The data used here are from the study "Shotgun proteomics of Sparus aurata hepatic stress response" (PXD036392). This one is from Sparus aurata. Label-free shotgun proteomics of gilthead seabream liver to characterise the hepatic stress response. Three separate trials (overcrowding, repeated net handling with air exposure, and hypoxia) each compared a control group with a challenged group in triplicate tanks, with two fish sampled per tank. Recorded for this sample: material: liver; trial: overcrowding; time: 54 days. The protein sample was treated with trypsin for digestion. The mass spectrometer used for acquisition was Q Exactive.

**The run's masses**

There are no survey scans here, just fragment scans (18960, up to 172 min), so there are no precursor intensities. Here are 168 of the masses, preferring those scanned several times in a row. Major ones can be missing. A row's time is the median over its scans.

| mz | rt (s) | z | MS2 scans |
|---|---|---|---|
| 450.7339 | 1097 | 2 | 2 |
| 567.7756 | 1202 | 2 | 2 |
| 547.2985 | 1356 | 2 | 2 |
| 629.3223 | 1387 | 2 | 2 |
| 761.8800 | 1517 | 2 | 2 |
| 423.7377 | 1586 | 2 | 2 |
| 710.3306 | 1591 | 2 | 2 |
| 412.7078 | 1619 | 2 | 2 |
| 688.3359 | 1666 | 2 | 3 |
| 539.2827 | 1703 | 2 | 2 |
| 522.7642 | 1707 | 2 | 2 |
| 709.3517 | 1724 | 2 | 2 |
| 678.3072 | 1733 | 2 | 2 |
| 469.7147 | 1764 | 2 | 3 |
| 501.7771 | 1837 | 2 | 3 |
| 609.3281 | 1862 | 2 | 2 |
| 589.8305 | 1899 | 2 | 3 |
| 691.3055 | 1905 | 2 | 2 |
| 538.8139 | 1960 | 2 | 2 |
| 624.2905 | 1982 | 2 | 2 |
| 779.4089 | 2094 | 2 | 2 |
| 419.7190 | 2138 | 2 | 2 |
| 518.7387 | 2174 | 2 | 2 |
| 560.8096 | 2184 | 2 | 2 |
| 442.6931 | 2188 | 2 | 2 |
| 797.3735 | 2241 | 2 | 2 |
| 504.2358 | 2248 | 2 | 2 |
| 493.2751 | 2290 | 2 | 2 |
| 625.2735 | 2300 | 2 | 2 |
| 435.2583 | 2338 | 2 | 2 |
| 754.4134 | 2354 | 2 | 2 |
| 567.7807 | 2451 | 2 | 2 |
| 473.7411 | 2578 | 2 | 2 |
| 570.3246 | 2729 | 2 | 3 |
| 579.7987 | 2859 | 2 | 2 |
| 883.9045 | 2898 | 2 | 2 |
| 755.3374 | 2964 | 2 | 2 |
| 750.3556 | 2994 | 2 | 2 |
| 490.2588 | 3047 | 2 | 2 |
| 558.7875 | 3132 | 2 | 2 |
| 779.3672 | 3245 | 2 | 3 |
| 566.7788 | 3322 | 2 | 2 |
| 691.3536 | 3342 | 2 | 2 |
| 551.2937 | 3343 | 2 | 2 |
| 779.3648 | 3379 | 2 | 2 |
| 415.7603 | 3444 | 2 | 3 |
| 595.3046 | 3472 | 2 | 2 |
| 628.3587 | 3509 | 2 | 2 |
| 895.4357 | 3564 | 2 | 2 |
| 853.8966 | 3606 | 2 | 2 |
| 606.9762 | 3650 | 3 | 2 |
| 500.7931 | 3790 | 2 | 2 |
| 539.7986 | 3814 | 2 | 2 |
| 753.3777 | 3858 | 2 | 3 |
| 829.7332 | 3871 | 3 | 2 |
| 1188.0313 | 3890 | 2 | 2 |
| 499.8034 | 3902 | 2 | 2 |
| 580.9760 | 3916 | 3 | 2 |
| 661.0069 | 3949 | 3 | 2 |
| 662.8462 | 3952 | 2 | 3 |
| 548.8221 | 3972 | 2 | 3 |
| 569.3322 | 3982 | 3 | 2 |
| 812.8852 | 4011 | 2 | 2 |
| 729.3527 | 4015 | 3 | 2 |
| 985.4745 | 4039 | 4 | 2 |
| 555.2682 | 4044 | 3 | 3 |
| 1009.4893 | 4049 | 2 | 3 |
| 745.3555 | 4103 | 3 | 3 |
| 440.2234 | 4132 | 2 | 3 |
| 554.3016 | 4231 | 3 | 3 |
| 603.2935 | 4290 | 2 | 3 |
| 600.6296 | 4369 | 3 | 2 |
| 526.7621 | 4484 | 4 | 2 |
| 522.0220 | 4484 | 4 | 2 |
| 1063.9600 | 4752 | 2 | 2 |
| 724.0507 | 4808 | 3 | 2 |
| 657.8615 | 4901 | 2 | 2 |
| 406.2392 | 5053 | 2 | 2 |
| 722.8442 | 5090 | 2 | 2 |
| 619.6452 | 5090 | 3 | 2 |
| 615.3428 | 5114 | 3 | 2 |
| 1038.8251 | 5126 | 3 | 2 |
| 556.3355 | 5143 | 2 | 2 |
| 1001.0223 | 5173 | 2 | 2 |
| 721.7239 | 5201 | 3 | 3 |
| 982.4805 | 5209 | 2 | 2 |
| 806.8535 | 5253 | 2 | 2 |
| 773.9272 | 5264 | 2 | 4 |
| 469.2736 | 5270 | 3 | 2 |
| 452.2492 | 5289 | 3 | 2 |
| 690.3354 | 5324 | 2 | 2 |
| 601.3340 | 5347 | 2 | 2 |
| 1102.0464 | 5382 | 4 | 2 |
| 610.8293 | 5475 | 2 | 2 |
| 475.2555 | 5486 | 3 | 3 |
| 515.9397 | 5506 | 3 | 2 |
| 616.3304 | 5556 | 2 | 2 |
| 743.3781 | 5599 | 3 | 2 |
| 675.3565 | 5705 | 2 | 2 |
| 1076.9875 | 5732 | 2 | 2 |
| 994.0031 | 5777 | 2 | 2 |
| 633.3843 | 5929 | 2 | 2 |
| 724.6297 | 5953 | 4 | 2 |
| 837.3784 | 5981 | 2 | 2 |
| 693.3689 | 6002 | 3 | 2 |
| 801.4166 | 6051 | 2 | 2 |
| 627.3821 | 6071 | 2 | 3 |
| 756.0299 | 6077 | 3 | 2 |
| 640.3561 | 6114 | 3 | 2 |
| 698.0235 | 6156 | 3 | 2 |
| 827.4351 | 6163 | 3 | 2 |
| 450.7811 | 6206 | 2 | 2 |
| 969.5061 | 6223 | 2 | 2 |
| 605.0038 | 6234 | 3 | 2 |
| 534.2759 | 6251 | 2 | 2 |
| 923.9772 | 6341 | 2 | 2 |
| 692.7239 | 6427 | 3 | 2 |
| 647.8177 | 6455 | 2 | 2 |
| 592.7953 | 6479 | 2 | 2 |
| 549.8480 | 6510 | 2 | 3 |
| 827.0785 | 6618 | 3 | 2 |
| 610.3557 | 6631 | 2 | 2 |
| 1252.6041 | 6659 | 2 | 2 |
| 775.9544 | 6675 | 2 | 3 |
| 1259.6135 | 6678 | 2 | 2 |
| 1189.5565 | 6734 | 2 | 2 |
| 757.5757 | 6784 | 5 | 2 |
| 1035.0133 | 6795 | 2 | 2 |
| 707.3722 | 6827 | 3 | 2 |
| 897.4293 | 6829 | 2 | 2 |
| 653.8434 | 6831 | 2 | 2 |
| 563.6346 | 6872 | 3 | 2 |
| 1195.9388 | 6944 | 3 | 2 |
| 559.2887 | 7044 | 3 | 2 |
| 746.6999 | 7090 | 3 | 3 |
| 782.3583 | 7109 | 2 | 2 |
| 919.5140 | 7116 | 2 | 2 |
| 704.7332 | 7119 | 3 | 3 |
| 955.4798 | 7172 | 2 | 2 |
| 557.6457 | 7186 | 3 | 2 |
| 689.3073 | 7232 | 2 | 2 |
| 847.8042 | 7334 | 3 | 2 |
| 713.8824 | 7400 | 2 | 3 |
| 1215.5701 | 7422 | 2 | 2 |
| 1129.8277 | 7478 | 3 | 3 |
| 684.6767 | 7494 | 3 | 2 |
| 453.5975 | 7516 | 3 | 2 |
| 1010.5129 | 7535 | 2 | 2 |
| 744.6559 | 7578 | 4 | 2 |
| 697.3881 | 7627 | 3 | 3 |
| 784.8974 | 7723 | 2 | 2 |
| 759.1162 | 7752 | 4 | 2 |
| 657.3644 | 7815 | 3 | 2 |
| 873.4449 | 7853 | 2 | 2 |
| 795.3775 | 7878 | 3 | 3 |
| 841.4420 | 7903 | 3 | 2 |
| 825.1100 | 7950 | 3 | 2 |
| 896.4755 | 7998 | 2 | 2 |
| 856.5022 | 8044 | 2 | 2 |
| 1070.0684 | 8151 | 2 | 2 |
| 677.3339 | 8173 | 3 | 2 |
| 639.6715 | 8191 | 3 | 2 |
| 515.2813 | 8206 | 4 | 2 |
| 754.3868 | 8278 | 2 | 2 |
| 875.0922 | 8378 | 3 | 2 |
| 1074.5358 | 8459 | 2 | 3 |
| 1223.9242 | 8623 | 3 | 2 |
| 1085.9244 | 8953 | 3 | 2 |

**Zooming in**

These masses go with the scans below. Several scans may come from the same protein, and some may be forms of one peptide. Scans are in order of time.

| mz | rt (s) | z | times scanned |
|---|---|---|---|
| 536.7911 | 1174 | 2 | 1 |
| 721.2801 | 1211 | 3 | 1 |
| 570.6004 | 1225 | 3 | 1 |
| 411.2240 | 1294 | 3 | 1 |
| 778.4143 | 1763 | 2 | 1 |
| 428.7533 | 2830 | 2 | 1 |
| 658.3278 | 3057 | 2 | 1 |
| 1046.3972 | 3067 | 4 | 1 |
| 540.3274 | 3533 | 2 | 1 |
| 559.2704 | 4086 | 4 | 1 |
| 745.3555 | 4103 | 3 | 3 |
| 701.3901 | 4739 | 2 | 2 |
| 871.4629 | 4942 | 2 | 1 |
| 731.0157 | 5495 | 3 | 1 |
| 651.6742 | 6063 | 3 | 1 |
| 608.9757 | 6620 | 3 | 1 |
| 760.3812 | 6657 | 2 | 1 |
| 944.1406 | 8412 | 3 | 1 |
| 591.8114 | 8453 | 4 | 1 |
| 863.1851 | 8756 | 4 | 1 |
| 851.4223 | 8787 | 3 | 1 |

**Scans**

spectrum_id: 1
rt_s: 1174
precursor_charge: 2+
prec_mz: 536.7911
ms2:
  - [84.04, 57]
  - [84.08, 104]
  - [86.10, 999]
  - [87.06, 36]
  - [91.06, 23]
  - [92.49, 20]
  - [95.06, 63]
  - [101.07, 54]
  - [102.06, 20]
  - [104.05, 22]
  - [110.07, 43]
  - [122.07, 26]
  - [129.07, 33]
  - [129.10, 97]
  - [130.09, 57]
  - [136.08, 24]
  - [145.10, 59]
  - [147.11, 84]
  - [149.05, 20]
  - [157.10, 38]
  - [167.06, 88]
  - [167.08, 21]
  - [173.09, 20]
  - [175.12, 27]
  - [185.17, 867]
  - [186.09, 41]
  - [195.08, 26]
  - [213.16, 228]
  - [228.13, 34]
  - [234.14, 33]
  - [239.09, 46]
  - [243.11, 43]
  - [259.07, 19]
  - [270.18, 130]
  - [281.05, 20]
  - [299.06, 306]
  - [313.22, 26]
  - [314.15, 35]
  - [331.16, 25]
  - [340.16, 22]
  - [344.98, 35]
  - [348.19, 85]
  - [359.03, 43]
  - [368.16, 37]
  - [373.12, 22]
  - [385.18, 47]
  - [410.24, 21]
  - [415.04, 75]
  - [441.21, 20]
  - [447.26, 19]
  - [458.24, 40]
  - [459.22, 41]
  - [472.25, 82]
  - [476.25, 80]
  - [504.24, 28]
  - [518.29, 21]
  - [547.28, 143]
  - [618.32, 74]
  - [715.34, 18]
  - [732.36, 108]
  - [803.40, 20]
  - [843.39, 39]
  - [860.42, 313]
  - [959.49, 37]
Peptide: IVGANAAQNSK
How sure: secure, 99%
Identified fragments: immonium Q-NH3 at 84.04, immonium K-NH3 at 84.08, immonium L/I at 86.10, immonium N at 87.06, immonium Q at 101.07, int. GA at 129.07, y1-H2O at 129.10, y1-NH3 at 130.09, y1 at 147.11, int. VG at 157.10, a2 at 185.17, int. AN at 186.09, b2 at 213.16, int. VGA at 228.13, y2 at 234.14, int. QN at 243.11, b3 at 270.18, int. AQN at 314.15, y3-NH3 at 331.16, y3 at 348.19, int. NAAQ at 385.18, y4-H2O at 458.24, y4-NH3 at 459.22, y4 at 476.25, y5 at 547.28, y6 at 618.32, y7-NH3 at 715.34, y7 at 732.36, y8 at 803.40, y9-NH3 at 843.39, y9 at 860.42, y10 at 959.49

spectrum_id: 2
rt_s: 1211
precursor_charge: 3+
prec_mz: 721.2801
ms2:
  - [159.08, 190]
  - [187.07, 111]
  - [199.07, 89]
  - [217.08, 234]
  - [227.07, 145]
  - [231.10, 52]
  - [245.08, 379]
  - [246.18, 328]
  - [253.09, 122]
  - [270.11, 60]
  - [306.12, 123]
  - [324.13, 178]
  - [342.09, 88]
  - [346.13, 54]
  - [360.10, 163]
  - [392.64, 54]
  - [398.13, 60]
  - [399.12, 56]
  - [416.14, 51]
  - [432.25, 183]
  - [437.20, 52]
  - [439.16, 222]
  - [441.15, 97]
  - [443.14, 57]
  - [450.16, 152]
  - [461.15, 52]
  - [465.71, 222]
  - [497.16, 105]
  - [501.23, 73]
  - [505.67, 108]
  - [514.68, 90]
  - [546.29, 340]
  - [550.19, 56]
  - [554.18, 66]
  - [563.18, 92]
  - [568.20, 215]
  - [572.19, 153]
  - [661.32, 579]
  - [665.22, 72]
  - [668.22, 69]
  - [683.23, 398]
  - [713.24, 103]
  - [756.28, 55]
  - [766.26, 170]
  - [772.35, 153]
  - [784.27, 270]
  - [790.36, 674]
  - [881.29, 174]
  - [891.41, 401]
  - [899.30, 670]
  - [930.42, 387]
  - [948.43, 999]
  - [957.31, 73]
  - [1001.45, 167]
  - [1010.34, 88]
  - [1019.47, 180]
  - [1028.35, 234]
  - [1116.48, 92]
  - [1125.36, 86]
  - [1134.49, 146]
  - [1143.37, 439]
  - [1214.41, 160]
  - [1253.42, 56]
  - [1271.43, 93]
Peptide: GEHDEDTDEDAGTEDNGEVK
How sure: secure, 99%
Identified fragments: a2 at 159.08, b2 at 187.07, int. DT-H2O at 199.07, int. DT at 217.08, int. DE-H2O at 227.07, int. TE at 231.10, int. DE at 245.08, y2 at 246.18, int. HD at 253.09, b3-H2O at 306.12, b3 at 324.13, int. DED-H2O at 342.09, int. EDT at 346.13, int. DED at 360.10, b7^2 at 392.64, int. EDNG at 416.14, y4 at 432.25, y8-H2O^2 at 437.20, b4 at 439.16, b8-H2O^2 at 441.15, b8^2 at 450.16, int. DEDT at 461.15, y9-H2O^2 at 465.71, int. HDED at 497.16, y10-H2O^2 at 501.23, b9-H2O^2 at 505.67, b9^2 at 514.68, y5 at 546.29, b5-H2O at 550.19, b10-H2O^2 at 563.18, b5 at 568.20, b10^2 at 572.19, y6 at 661.32, b6-H2O at 665.22, b6 at 683.23, a7 at 756.28, b7-H2O at 766.26, y7-H2O at 772.35, b7 at 784.27, y7 at 790.36, b8-H2O at 881.29, y8 at 891.41, b8 at 899.30, y9-H2O at 930.42, y9 at 948.43, y10-H2O at 1001.45, b9-H2O at 1010.34, y10 at 1019.47, b9 at 1028.35, y11-H2O at 1116.48, b10-H2O at 1125.36, y11 at 1134.49, b10 at 1143.37, b11 at 1214.41, b12-H2O at 1253.42, b12 at 1271.43

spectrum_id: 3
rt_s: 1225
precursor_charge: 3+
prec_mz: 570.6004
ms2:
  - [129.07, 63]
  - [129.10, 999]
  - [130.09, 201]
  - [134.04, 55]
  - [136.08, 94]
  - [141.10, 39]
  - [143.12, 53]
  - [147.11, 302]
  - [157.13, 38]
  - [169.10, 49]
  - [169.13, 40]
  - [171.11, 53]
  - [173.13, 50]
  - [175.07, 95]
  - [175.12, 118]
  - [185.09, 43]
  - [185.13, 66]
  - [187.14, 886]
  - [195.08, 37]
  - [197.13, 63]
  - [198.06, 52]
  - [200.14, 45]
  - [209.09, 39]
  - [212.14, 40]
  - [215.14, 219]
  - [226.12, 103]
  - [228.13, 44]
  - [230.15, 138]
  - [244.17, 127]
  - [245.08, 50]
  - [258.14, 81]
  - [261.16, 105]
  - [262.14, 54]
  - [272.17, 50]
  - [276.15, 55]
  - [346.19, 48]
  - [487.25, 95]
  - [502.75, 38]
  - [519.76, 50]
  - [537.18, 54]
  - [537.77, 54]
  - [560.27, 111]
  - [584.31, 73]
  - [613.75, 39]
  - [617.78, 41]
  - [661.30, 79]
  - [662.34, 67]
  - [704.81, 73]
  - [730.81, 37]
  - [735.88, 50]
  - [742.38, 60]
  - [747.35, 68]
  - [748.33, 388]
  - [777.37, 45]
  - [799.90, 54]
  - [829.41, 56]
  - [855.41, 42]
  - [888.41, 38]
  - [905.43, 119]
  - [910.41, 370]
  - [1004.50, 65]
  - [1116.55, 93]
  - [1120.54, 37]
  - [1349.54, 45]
Peptide: TLSSSDDVQDRETEK
How sure: secure, 99%
Identified fragments: y1-H2O at 129.10, y1-NH3 at 130.09, y1 at 147.11, int. SS at 175.07, a2 at 187.14, b2-H2O at 197.13, int. VQ-CO at 200.14, b2 at 215.14, int. VQ at 228.13, y2-H2O at 258.14, y2 at 276.15, y8^2 at 502.75, y9^2 at 560.27, y10^2 at 617.78, y11^2 at 661.30, y5 at 662.34, y12^2 at 704.81, y13^2 at 748.33, y6 at 777.37, y7-NH3 at 888.41, y7 at 905.43, y8 at 1004.50

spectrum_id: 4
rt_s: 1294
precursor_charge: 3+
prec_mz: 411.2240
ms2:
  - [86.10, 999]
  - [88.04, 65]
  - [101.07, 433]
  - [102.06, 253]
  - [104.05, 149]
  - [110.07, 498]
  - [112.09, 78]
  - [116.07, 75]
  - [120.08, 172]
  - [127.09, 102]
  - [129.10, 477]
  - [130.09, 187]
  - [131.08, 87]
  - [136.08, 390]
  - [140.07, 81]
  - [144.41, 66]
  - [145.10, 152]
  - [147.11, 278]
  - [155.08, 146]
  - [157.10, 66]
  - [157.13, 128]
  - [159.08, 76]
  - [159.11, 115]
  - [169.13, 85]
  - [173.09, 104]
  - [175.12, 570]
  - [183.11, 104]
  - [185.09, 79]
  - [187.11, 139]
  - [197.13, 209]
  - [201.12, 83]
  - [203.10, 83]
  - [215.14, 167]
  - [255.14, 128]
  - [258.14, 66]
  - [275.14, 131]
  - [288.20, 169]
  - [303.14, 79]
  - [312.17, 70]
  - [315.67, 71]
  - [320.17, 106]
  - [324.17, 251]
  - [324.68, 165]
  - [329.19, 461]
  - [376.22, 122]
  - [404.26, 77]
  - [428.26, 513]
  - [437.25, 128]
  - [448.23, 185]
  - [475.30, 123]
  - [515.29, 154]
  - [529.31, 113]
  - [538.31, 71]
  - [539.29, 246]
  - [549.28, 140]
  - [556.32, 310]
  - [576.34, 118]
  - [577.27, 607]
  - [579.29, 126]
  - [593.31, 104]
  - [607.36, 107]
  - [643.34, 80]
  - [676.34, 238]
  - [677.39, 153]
Peptide: YRQEVQVGPR
How sure: secure, 99%
Identified fragments: immonium Q at 101.07, immonium E at 102.06, immonium R-NH3 at 112.09, immonium Y at 136.08, y1 at 175.12, y2-NH3 at 255.14, b2-NH3 at 303.14, y3-NH3 at 312.17, b2 at 320.17, y3 at 329.19, y4 at 428.26, b3 at 448.23, y5-NH3 at 539.29, a4 at 549.28, y5 at 556.32, b4 at 577.27, b5 at 676.34

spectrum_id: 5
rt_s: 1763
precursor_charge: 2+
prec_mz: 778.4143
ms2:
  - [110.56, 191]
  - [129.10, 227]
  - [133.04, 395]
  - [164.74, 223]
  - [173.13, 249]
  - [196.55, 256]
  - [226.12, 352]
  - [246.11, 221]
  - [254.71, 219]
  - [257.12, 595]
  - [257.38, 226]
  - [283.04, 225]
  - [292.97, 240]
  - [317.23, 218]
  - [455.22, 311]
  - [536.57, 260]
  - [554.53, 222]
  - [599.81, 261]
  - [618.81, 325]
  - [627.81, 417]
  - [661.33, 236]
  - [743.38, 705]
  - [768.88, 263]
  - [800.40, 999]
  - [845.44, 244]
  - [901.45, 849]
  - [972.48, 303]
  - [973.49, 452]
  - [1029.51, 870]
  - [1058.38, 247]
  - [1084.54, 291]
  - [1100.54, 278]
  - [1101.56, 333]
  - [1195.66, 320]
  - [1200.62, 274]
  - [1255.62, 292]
Peptide: AGQVVQQALQDDRK
How sure: probable, 90%
Identified fragments: y1-H2O at 129.10, b3 at 257.12, y5 at 661.33, y7 at 845.44, y8 at 973.49, y9-NH3 at 1084.54, y9 at 1101.56, y10 at 1200.62

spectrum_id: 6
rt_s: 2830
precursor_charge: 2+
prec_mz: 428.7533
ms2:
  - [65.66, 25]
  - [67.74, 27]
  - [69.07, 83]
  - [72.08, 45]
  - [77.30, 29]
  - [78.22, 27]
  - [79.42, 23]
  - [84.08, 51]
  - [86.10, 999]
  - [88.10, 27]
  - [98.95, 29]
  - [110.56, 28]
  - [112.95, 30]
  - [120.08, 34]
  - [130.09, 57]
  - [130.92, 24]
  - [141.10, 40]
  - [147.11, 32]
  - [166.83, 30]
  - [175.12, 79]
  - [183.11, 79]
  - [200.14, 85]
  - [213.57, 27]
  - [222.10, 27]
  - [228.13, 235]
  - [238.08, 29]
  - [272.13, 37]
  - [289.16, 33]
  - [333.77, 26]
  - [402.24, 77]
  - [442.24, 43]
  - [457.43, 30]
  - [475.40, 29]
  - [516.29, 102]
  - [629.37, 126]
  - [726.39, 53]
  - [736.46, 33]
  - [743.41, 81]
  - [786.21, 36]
Peptide: INLNLNR
How sure: secure, 99%
Identified fragments: immonium L/I at 86.10, y1 at 175.12, a2 at 200.14, b2 at 228.13, y2-NH3 at 272.13, y2 at 289.16, y3 at 402.24, y4 at 516.29, y5 at 629.37, y6-NH3 at 726.39, y6 at 743.41

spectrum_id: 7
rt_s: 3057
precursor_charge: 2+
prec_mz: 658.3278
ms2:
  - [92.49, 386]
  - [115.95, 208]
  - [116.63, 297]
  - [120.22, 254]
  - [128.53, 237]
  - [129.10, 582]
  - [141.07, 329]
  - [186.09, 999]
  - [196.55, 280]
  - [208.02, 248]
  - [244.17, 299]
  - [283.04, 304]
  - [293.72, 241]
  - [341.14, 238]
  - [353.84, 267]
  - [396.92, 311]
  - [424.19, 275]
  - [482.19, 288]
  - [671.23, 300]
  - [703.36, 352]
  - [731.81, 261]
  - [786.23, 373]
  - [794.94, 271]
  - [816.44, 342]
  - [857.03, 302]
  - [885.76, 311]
Peptide: GGAAGEGLEAELNK
How sure: uncertain, 60%
Alternative assignments: something unlisted (uncertain, 40%)
Identified fragments: y1-H2O at 129.10, b3 at 186.09, b7-H2O at 482.19, y6 at 703.36, y7 at 816.44

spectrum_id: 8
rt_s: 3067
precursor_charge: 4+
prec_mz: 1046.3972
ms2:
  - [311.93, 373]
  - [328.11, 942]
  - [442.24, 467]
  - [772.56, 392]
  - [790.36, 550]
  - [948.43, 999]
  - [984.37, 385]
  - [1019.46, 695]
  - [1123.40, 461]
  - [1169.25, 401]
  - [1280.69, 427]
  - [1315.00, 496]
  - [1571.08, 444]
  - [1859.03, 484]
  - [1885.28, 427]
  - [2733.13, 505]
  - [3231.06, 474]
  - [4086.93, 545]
Relative to scan 2, this peptide measures about 2020.74 Da heavier. Shared peaks include scan 2's y7, y9 and y10.
Peptide: DTEGEEEEEEEEEAEEKGEHDEDTDEDAGTEDNGEVK
How sure: uncertain, 60%
Alternative assignments: something unlisted (uncertain, 40%)
Identified fragments: b3-H2O at 328.11, y7 at 790.36, y9 at 948.43, y10 at 1019.46

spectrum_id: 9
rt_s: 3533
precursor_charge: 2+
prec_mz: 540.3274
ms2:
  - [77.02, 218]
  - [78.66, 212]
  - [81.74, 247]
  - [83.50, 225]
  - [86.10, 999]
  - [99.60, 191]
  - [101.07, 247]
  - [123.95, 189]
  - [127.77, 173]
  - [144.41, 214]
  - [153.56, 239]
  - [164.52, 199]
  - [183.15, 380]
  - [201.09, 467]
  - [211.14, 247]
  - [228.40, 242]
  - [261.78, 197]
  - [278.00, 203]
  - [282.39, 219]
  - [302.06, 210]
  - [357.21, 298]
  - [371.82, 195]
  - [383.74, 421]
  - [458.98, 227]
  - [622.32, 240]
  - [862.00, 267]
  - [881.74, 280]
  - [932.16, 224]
Peptide: EAIPIAKPIQ
How sure: probable, 90%
Identified fragments: immonium L/I at 86.10, immonium Q at 101.07, b2 at 201.09, y3 at 357.21, y7^2 at 383.74

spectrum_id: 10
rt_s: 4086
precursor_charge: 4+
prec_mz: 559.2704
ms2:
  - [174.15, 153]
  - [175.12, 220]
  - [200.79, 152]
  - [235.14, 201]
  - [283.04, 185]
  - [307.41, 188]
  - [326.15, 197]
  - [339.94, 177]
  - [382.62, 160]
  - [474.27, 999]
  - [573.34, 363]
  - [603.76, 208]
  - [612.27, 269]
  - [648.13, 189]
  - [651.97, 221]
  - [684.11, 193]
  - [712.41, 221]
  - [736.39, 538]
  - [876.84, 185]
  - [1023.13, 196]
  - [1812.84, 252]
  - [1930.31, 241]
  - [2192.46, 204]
Peptide: DIHRDEQNQSFQYVLGER
How sure: probable, 90%
Identified fragments: y1 at 175.12, y4 at 474.27, y5 at 573.34, b10-NH3^2 at 603.76, b10^2 at 612.27, y6 at 736.39

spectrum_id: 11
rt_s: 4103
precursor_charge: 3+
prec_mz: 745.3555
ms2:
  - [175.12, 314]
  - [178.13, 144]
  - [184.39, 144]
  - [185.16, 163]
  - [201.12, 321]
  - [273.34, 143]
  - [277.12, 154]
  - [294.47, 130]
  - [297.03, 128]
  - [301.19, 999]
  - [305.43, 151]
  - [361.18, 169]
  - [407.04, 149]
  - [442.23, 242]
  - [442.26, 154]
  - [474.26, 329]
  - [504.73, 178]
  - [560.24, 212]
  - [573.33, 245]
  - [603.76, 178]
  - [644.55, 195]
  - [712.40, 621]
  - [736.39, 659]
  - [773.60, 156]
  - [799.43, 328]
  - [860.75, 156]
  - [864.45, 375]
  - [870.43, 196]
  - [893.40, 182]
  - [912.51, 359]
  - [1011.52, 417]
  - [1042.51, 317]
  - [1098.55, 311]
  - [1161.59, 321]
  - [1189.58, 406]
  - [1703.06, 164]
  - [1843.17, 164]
The same neutral mass as scan 10, at another charge and at about the same time. Recurring here: that scan's y1, y4, y5 and y6.
Peptide: DIHRDEQNQSFQYVLGER
How sure: secure, 99%
Identified fragments: y1 at 175.12, a2 at 201.12, y3 at 361.18, y4 at 474.26, b8^2 at 504.73, b9-NH3^2 at 560.24, y5 at 573.33, b10-NH3^2 at 603.76, y6 at 736.39, y7 at 864.45, y8 at 1011.52, y9 at 1098.55

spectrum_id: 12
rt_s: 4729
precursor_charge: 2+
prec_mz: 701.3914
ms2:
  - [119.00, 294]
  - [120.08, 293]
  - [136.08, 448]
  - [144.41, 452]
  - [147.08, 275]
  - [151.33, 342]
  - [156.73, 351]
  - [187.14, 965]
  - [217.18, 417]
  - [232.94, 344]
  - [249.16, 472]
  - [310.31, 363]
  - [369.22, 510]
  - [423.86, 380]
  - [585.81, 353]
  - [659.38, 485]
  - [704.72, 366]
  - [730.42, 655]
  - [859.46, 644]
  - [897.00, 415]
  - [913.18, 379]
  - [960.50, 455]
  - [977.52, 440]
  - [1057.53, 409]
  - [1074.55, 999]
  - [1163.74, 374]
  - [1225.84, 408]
Peptide: LTINTEAGINSLR
How sure: probable, 90%
Identified fragments: a2 at 187.14, y6 at 659.38, y7 at 730.42, y8 at 859.46, y9 at 960.50, y10-NH3 at 1057.53, y10 at 1074.55

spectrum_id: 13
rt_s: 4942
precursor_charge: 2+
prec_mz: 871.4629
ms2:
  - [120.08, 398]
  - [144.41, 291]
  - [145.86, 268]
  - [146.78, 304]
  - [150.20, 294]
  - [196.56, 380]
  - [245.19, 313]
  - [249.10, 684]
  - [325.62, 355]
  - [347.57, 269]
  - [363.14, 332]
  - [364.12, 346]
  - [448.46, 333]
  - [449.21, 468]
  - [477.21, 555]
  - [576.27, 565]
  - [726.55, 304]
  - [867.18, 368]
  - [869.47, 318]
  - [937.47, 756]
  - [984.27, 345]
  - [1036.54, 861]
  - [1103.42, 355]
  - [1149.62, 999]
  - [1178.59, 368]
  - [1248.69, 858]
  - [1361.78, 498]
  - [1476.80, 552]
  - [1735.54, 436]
Peptide: QHDIVIVGYSPLGTSR
How sure: probable, 90%
Identified fragments: b2-NH3 at 249.10, b3-H2O at 363.14, b3-NH3 at 364.12, b4-NH3 at 477.21, b5-NH3 at 576.27, y9 at 937.47, y10 at 1036.54, y11 at 1149.62, y12 at 1248.69, y13 at 1361.78, y14 at 1476.80

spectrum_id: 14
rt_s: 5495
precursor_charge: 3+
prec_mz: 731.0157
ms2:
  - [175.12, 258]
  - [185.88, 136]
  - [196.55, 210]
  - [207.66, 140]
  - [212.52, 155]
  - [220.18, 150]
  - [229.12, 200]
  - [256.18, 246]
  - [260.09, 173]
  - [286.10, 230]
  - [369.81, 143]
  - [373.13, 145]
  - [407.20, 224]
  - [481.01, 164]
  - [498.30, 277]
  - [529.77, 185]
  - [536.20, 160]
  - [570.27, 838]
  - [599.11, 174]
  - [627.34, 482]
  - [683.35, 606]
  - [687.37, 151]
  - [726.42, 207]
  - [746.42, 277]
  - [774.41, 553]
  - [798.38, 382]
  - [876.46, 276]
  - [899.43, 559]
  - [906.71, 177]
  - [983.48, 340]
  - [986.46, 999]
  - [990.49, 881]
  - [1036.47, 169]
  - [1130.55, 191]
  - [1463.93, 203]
Peptide: VRLEEFTDSQSTDIYTMR
How sure: secure, 99%
Identified fragments: y1 at 175.12, int. DI at 229.12, b2 at 256.18, y3 at 407.20, b4 at 498.30, y4 at 570.27, b5 at 627.34, y5 at 683.35, a6 at 746.42, b6 at 774.41, y6 at 798.38, y7 at 899.43, y8 at 986.46, b8 at 990.49

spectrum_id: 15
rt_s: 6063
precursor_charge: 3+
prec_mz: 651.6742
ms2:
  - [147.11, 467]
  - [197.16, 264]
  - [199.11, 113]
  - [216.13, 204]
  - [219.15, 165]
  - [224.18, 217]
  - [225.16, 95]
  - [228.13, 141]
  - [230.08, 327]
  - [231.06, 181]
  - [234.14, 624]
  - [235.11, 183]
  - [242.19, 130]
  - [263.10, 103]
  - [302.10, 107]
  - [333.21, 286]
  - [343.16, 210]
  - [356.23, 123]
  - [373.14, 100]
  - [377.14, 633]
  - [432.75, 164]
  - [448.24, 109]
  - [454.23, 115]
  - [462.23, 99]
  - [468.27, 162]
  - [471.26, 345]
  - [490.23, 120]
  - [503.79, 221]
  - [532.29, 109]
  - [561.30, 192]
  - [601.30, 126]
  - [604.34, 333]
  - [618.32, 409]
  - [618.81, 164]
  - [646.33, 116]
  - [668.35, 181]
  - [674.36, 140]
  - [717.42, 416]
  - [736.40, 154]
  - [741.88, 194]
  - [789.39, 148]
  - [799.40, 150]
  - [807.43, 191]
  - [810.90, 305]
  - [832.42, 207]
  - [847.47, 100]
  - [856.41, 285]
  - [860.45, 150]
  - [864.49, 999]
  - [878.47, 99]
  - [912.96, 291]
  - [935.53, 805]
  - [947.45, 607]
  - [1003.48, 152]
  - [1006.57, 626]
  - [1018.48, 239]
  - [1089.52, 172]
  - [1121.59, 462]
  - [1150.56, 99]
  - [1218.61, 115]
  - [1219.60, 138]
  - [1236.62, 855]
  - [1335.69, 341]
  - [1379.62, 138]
Peptide: KLNDFVDDAAFIRDVSK
How sure: secure, 99%
Identified fragments: y1 at 147.11, y2-H2O at 216.13, b2-H2O at 224.18, b2-NH3 at 225.16, int. LN at 228.13, int. ND at 230.08, int. DD at 231.06, y2 at 234.14, int. DF-CO at 235.11, b2 at 242.19, int. DF at 263.10, int. DDA at 302.10, y3 at 333.21, int. LND at 343.16, b3 at 356.23, int. DDAA at 373.14, int. NDF at 377.14, y7^2 at 432.75, y4 at 448.24, b4-NH3 at 454.23, y8^2 at 468.27, b4 at 471.26, int. LNDF at 490.23, y9^2 at 503.79, int. FIRD at 532.29, y10^2 at 561.30, b5-NH3 at 601.30, y5 at 604.34, b5 at 618.32, y11^2 at 618.81, y12^2 at 668.35, y6 at 717.42, y13^2 at 741.88, y14^2 at 799.40, b14^2 at 810.90, b7 at 832.42, y7-NH3 at 847.47, y15^2 at 856.41, y7 at 864.49, y16^2 at 912.96, y8 at 935.53, b8 at 947.45, y9 at 1006.57, b9 at 1018.48, b10 at 1089.52, y10 at 1121.59, y11-H2O at 1218.61, y11-NH3 at 1219.60, y11 at 1236.62, y12 at 1335.69

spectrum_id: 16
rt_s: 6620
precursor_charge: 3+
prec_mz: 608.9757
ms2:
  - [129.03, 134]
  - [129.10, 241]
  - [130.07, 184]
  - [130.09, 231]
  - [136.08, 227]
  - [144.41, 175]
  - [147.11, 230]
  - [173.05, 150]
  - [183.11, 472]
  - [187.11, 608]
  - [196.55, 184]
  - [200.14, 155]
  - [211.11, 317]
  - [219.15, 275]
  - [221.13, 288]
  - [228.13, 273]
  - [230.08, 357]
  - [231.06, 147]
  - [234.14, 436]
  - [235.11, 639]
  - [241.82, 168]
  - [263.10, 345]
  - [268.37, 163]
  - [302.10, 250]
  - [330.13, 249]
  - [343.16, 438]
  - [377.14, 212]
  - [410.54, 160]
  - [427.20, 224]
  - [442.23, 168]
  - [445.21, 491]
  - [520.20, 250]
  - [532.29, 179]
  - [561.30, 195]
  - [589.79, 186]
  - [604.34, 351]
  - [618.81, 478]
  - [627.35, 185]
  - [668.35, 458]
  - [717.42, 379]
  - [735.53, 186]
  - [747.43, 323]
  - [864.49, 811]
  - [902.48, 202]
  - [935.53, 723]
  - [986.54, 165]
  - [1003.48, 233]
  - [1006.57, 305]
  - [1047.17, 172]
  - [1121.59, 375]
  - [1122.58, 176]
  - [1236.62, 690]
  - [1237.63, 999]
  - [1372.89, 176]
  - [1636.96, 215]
Relative to scan 15, the neutral mass is about 128.10 Da lighter. Shared peaks include scan 15's y7, y8, y9, y10, y10^2, y11, y11^2 and y12^2. Shifted by that mass: that scan's b3 to 228.13 (b2 here), b4 to 343.16 (b3 here).
Peptide: LNDFVDDAAFIRDVSK
How sure: secure, 99%
Identified fragments: y1-H2O at 129.10, y1-NH3 at 130.09, y1 at 147.11, int. VS at 187.11, a2 at 200.14, b2-NH3 at 211.11, b2 at 228.13, int. ND at 230.08, int. DD at 231.06, y2 at 234.14, int. DF-CO at 235.11, int. DF at 263.10, int. DDA at 302.10, int. VDD at 330.13, b3 at 343.16, int. NDF at 377.14, int. FIRD at 532.29, y10^2 at 561.30, y5 at 604.34, y11^2 at 618.81, y12^2 at 668.35, y6 at 717.42, y7 at 864.49, y8 at 935.53, y9 at 1006.57, y10 at 1121.59, y11 at 1236.62, y11+i at 1237.63

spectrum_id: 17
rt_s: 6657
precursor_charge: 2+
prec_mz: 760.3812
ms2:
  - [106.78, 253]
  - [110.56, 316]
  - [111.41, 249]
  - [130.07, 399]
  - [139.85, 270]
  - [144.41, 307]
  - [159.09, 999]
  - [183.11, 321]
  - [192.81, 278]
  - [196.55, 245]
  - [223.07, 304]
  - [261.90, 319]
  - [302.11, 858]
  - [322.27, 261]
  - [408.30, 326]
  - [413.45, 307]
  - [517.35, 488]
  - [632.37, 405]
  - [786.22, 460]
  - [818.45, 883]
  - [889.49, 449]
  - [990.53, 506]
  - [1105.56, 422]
Peptide: LDWDTAWDLTKR
How sure: secure, 99%
Identified fragments: immonium W at 159.09, int. DW at 302.11, y4 at 517.35, y5 at 632.37, y6 at 818.45, y7 at 889.49, y8 at 990.53, y9 at 1105.56

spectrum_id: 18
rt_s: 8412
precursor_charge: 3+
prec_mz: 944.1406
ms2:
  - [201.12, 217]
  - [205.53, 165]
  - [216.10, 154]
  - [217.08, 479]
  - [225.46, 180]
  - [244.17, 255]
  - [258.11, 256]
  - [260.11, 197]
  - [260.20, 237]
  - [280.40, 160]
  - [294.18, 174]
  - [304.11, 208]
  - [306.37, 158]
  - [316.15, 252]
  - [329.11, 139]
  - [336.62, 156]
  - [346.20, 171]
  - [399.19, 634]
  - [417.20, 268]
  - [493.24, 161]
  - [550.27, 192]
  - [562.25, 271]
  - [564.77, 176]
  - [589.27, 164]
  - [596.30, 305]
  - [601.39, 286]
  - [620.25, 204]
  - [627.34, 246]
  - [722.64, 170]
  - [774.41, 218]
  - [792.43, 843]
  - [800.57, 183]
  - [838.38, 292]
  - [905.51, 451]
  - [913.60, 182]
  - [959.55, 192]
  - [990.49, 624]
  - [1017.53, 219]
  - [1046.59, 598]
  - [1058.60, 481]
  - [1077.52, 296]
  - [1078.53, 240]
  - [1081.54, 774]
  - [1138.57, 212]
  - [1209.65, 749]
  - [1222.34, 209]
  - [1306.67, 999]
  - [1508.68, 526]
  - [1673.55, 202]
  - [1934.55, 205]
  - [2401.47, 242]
Peptide: VRLEEFTDSQSTDIYSMQVLEVIK
How sure: probable, 90%
Identified fragments: y2 at 260.20, int. TDS at 304.11, int. STDI at 417.20, y5 at 601.39, b5 at 627.34, b6 at 774.41, y8 at 959.55, b8 at 990.49, y9 at 1046.59, b9 at 1077.52, y10 at 1209.65, b13 at 1508.68

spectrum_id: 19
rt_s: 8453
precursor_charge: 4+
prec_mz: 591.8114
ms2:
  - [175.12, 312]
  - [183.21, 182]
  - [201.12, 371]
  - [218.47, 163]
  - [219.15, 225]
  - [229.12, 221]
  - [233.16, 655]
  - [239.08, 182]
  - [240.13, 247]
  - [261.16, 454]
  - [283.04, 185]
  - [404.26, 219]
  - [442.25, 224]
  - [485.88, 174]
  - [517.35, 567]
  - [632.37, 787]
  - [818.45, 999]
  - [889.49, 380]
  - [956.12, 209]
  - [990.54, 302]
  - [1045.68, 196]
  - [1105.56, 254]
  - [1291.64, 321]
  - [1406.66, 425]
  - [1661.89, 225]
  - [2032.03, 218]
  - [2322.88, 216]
Compared with scan 17, this peptide measures about 844.47 Da heavier. The peaks in common include scan 17's y4, y5, y6, y7, y8 and y9.
Peptide: IFVDIEKLDWDTAWDLTKR
How sure: secure, 99%
Identified fragments: y1 at 175.12, int. DI-CO at 201.12, int. DI at 229.12, a2 at 233.16, b2 at 261.16, y3 at 404.26, y4 at 517.35, y5 at 632.37, y6 at 818.45, y7 at 889.49, y8 at 990.54, y9 at 1105.56, y10 at 1291.64, y11 at 1406.66

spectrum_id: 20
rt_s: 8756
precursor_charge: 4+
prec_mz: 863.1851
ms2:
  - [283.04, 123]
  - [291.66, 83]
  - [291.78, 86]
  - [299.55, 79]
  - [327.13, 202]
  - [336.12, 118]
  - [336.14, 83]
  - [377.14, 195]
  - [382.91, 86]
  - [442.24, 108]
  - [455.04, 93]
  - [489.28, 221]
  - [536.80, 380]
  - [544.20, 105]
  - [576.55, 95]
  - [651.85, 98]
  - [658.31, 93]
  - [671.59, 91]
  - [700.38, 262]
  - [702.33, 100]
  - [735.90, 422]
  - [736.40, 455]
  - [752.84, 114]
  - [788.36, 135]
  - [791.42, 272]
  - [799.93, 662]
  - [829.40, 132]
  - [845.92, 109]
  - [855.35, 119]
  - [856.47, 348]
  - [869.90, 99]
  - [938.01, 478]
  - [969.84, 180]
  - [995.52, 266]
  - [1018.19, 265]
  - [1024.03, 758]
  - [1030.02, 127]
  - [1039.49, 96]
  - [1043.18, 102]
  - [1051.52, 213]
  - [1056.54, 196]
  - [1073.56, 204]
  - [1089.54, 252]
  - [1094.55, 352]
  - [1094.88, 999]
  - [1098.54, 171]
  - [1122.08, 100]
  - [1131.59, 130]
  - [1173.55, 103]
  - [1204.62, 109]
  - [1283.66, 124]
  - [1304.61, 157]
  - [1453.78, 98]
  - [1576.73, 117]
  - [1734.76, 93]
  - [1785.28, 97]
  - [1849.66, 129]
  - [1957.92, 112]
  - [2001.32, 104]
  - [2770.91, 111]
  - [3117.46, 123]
Peptide: APNDFNLRDFNVGDYIQAVLDRNLAENISR
How sure: probable, 90%
Identified fragments: int. PND at 327.13, int. GDY at 336.12, int. NDF at 377.14, y4 at 489.28, y9^2 at 536.80, y12^2 at 700.38, b12^2 at 702.33, y13^2 at 735.90, y13^2+i at 736.40, b14^2 at 788.36, y14-NH3^2 at 791.42, y14^2 at 799.93, y15^2 at 856.47, b15^2 at 869.90, y16^2 at 938.01, y17^2 at 995.52, y26^3 at 1018.19, y18^2 at 1024.03, y27^3 at 1056.54, y19^2 at 1073.56, y28^3 at 1094.55, y28^3+i at 1094.88, y20-NH3^2 at 1122.08, b10-NH3 at 1173.55, y11-NH3 at 1283.66, b11 at 1304.61, y13-NH3 at 1453.78

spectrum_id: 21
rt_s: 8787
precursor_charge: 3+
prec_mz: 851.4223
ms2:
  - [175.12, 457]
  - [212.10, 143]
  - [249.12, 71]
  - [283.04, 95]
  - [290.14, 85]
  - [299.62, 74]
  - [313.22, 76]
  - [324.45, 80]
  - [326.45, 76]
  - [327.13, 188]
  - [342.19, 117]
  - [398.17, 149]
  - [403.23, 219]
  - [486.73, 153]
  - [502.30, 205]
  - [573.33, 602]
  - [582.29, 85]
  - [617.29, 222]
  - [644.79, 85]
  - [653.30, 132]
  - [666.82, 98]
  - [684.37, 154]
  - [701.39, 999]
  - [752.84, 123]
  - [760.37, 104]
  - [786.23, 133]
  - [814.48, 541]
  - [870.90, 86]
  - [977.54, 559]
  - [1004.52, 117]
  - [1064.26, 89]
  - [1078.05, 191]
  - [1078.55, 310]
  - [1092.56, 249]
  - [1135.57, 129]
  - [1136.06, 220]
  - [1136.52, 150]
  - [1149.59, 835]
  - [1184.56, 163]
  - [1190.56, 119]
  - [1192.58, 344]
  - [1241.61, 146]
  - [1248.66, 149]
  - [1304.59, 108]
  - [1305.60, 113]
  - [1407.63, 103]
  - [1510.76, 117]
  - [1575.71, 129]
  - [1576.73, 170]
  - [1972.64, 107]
Peptide: APNDFNLRDFNVGDYIQAVLDR
How sure: secure, 99%
Identified fragments: y1 at 175.12, int. PN at 212.10, y2 at 290.14, int. PND at 327.13, y6-H2O^2 at 342.19, b4 at 398.17, y3 at 403.23, y4 at 502.30, y5 at 573.33, y6-NH3 at 684.37, y6 at 701.39, y7 at 814.48, y8 at 977.54, y17^2 at 1004.52, y18^2 at 1078.05, y18^2+i at 1078.55, y9 at 1092.56, y19^2 at 1135.57, y19^2+i at 1136.06, y10 at 1149.59, b10 at 1190.56, y20^2 at 1192.58, y11 at 1248.66, b11 at 1304.59, b11+i at 1305.60, b14 at 1575.71

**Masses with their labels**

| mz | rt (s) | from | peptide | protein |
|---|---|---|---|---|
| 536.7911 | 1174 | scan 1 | IVGANAAQNSK | GPD1 |
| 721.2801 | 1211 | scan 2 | GEHDEDTDEDAGTEDNGEVK | Calreticulin (A0A671Y4D4) |
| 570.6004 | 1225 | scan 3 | TLSSSDDVQDRETEK | EXOC4 |
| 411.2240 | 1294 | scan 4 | YRQEVQVGPR | a variant or close relative of Complement C3-like (A0A671YQN5) |
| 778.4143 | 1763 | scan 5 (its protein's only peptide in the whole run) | AGQVVQQALQDDRK | IMPA1 (rests on one peptide) |
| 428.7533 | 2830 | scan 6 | INLNLNR | Complement C3-like (A0A671YQN5) |
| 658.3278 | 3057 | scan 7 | GGAAGEGLEAELNK (uncertain) | HSD17B14, if the peptide is right |
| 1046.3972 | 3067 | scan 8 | DTEGEEEEEEEEEAEEKGEHDEDTDEDAGTEDNGEVK (uncertain) | Calreticulin (A0A671Y4D4), if the peptide is right |
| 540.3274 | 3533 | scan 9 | EAIPIAKPIQ | DHRS9 |
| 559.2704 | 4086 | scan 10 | DIHRDEQNQSFQYVLGER | Complement C3-like (A0A671YQN5) |
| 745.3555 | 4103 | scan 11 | DIHRDEQNQSFQYVLGER | Complement C3-like (A0A671YQN5) |
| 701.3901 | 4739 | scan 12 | LTINTEAGINSLR | Complement C3-like (A0A671YQN5) |
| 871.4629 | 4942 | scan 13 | QHDIVIVGYSPLGTSR | NADP-dependent oxidoreductase domain-containing protein (A0A671V8K8) |
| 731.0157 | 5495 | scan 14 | VRLEEFTDSQSTDIYTMR | a variant or close relative of Complement C3-like (A0A671YQN5) |
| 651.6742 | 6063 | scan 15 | KLNDFVDDAAFIRDVSK | PYGL |
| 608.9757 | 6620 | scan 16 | LNDFVDDAAFIRDVSK | PYGL |
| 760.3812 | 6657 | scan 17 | LDWDTAWDLTKR | PYGL |
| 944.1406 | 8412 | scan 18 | VRLEEFTDSQSTDIYSMQVLEVIK | Complement C3-like (A0A671YQN5) |
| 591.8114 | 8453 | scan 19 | IFVDIEKLDWDTAWDLTKR | PYGL |
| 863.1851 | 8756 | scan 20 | APNDFNLRDFNVGDYIQAVLDRNLAENISR | PYGL |
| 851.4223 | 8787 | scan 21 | APNDFNLRDFNVGDYIQAVLDR | PYGL |

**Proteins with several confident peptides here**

- Scans 4, 6, 10, 11, 12, 14 and 18: 6 peptides of Complement C3-like (LOC115582874, A0A671YQN5) or of its close relatives.
- Scans 15, 16, 17, 19, 20 and 21: 6 peptides of Alpha-1,4 glucan phosphorylase (PYGL, A0A671WEA0). These scans cover residues 249-278, 351-369 and 519-535 of its 853 residues.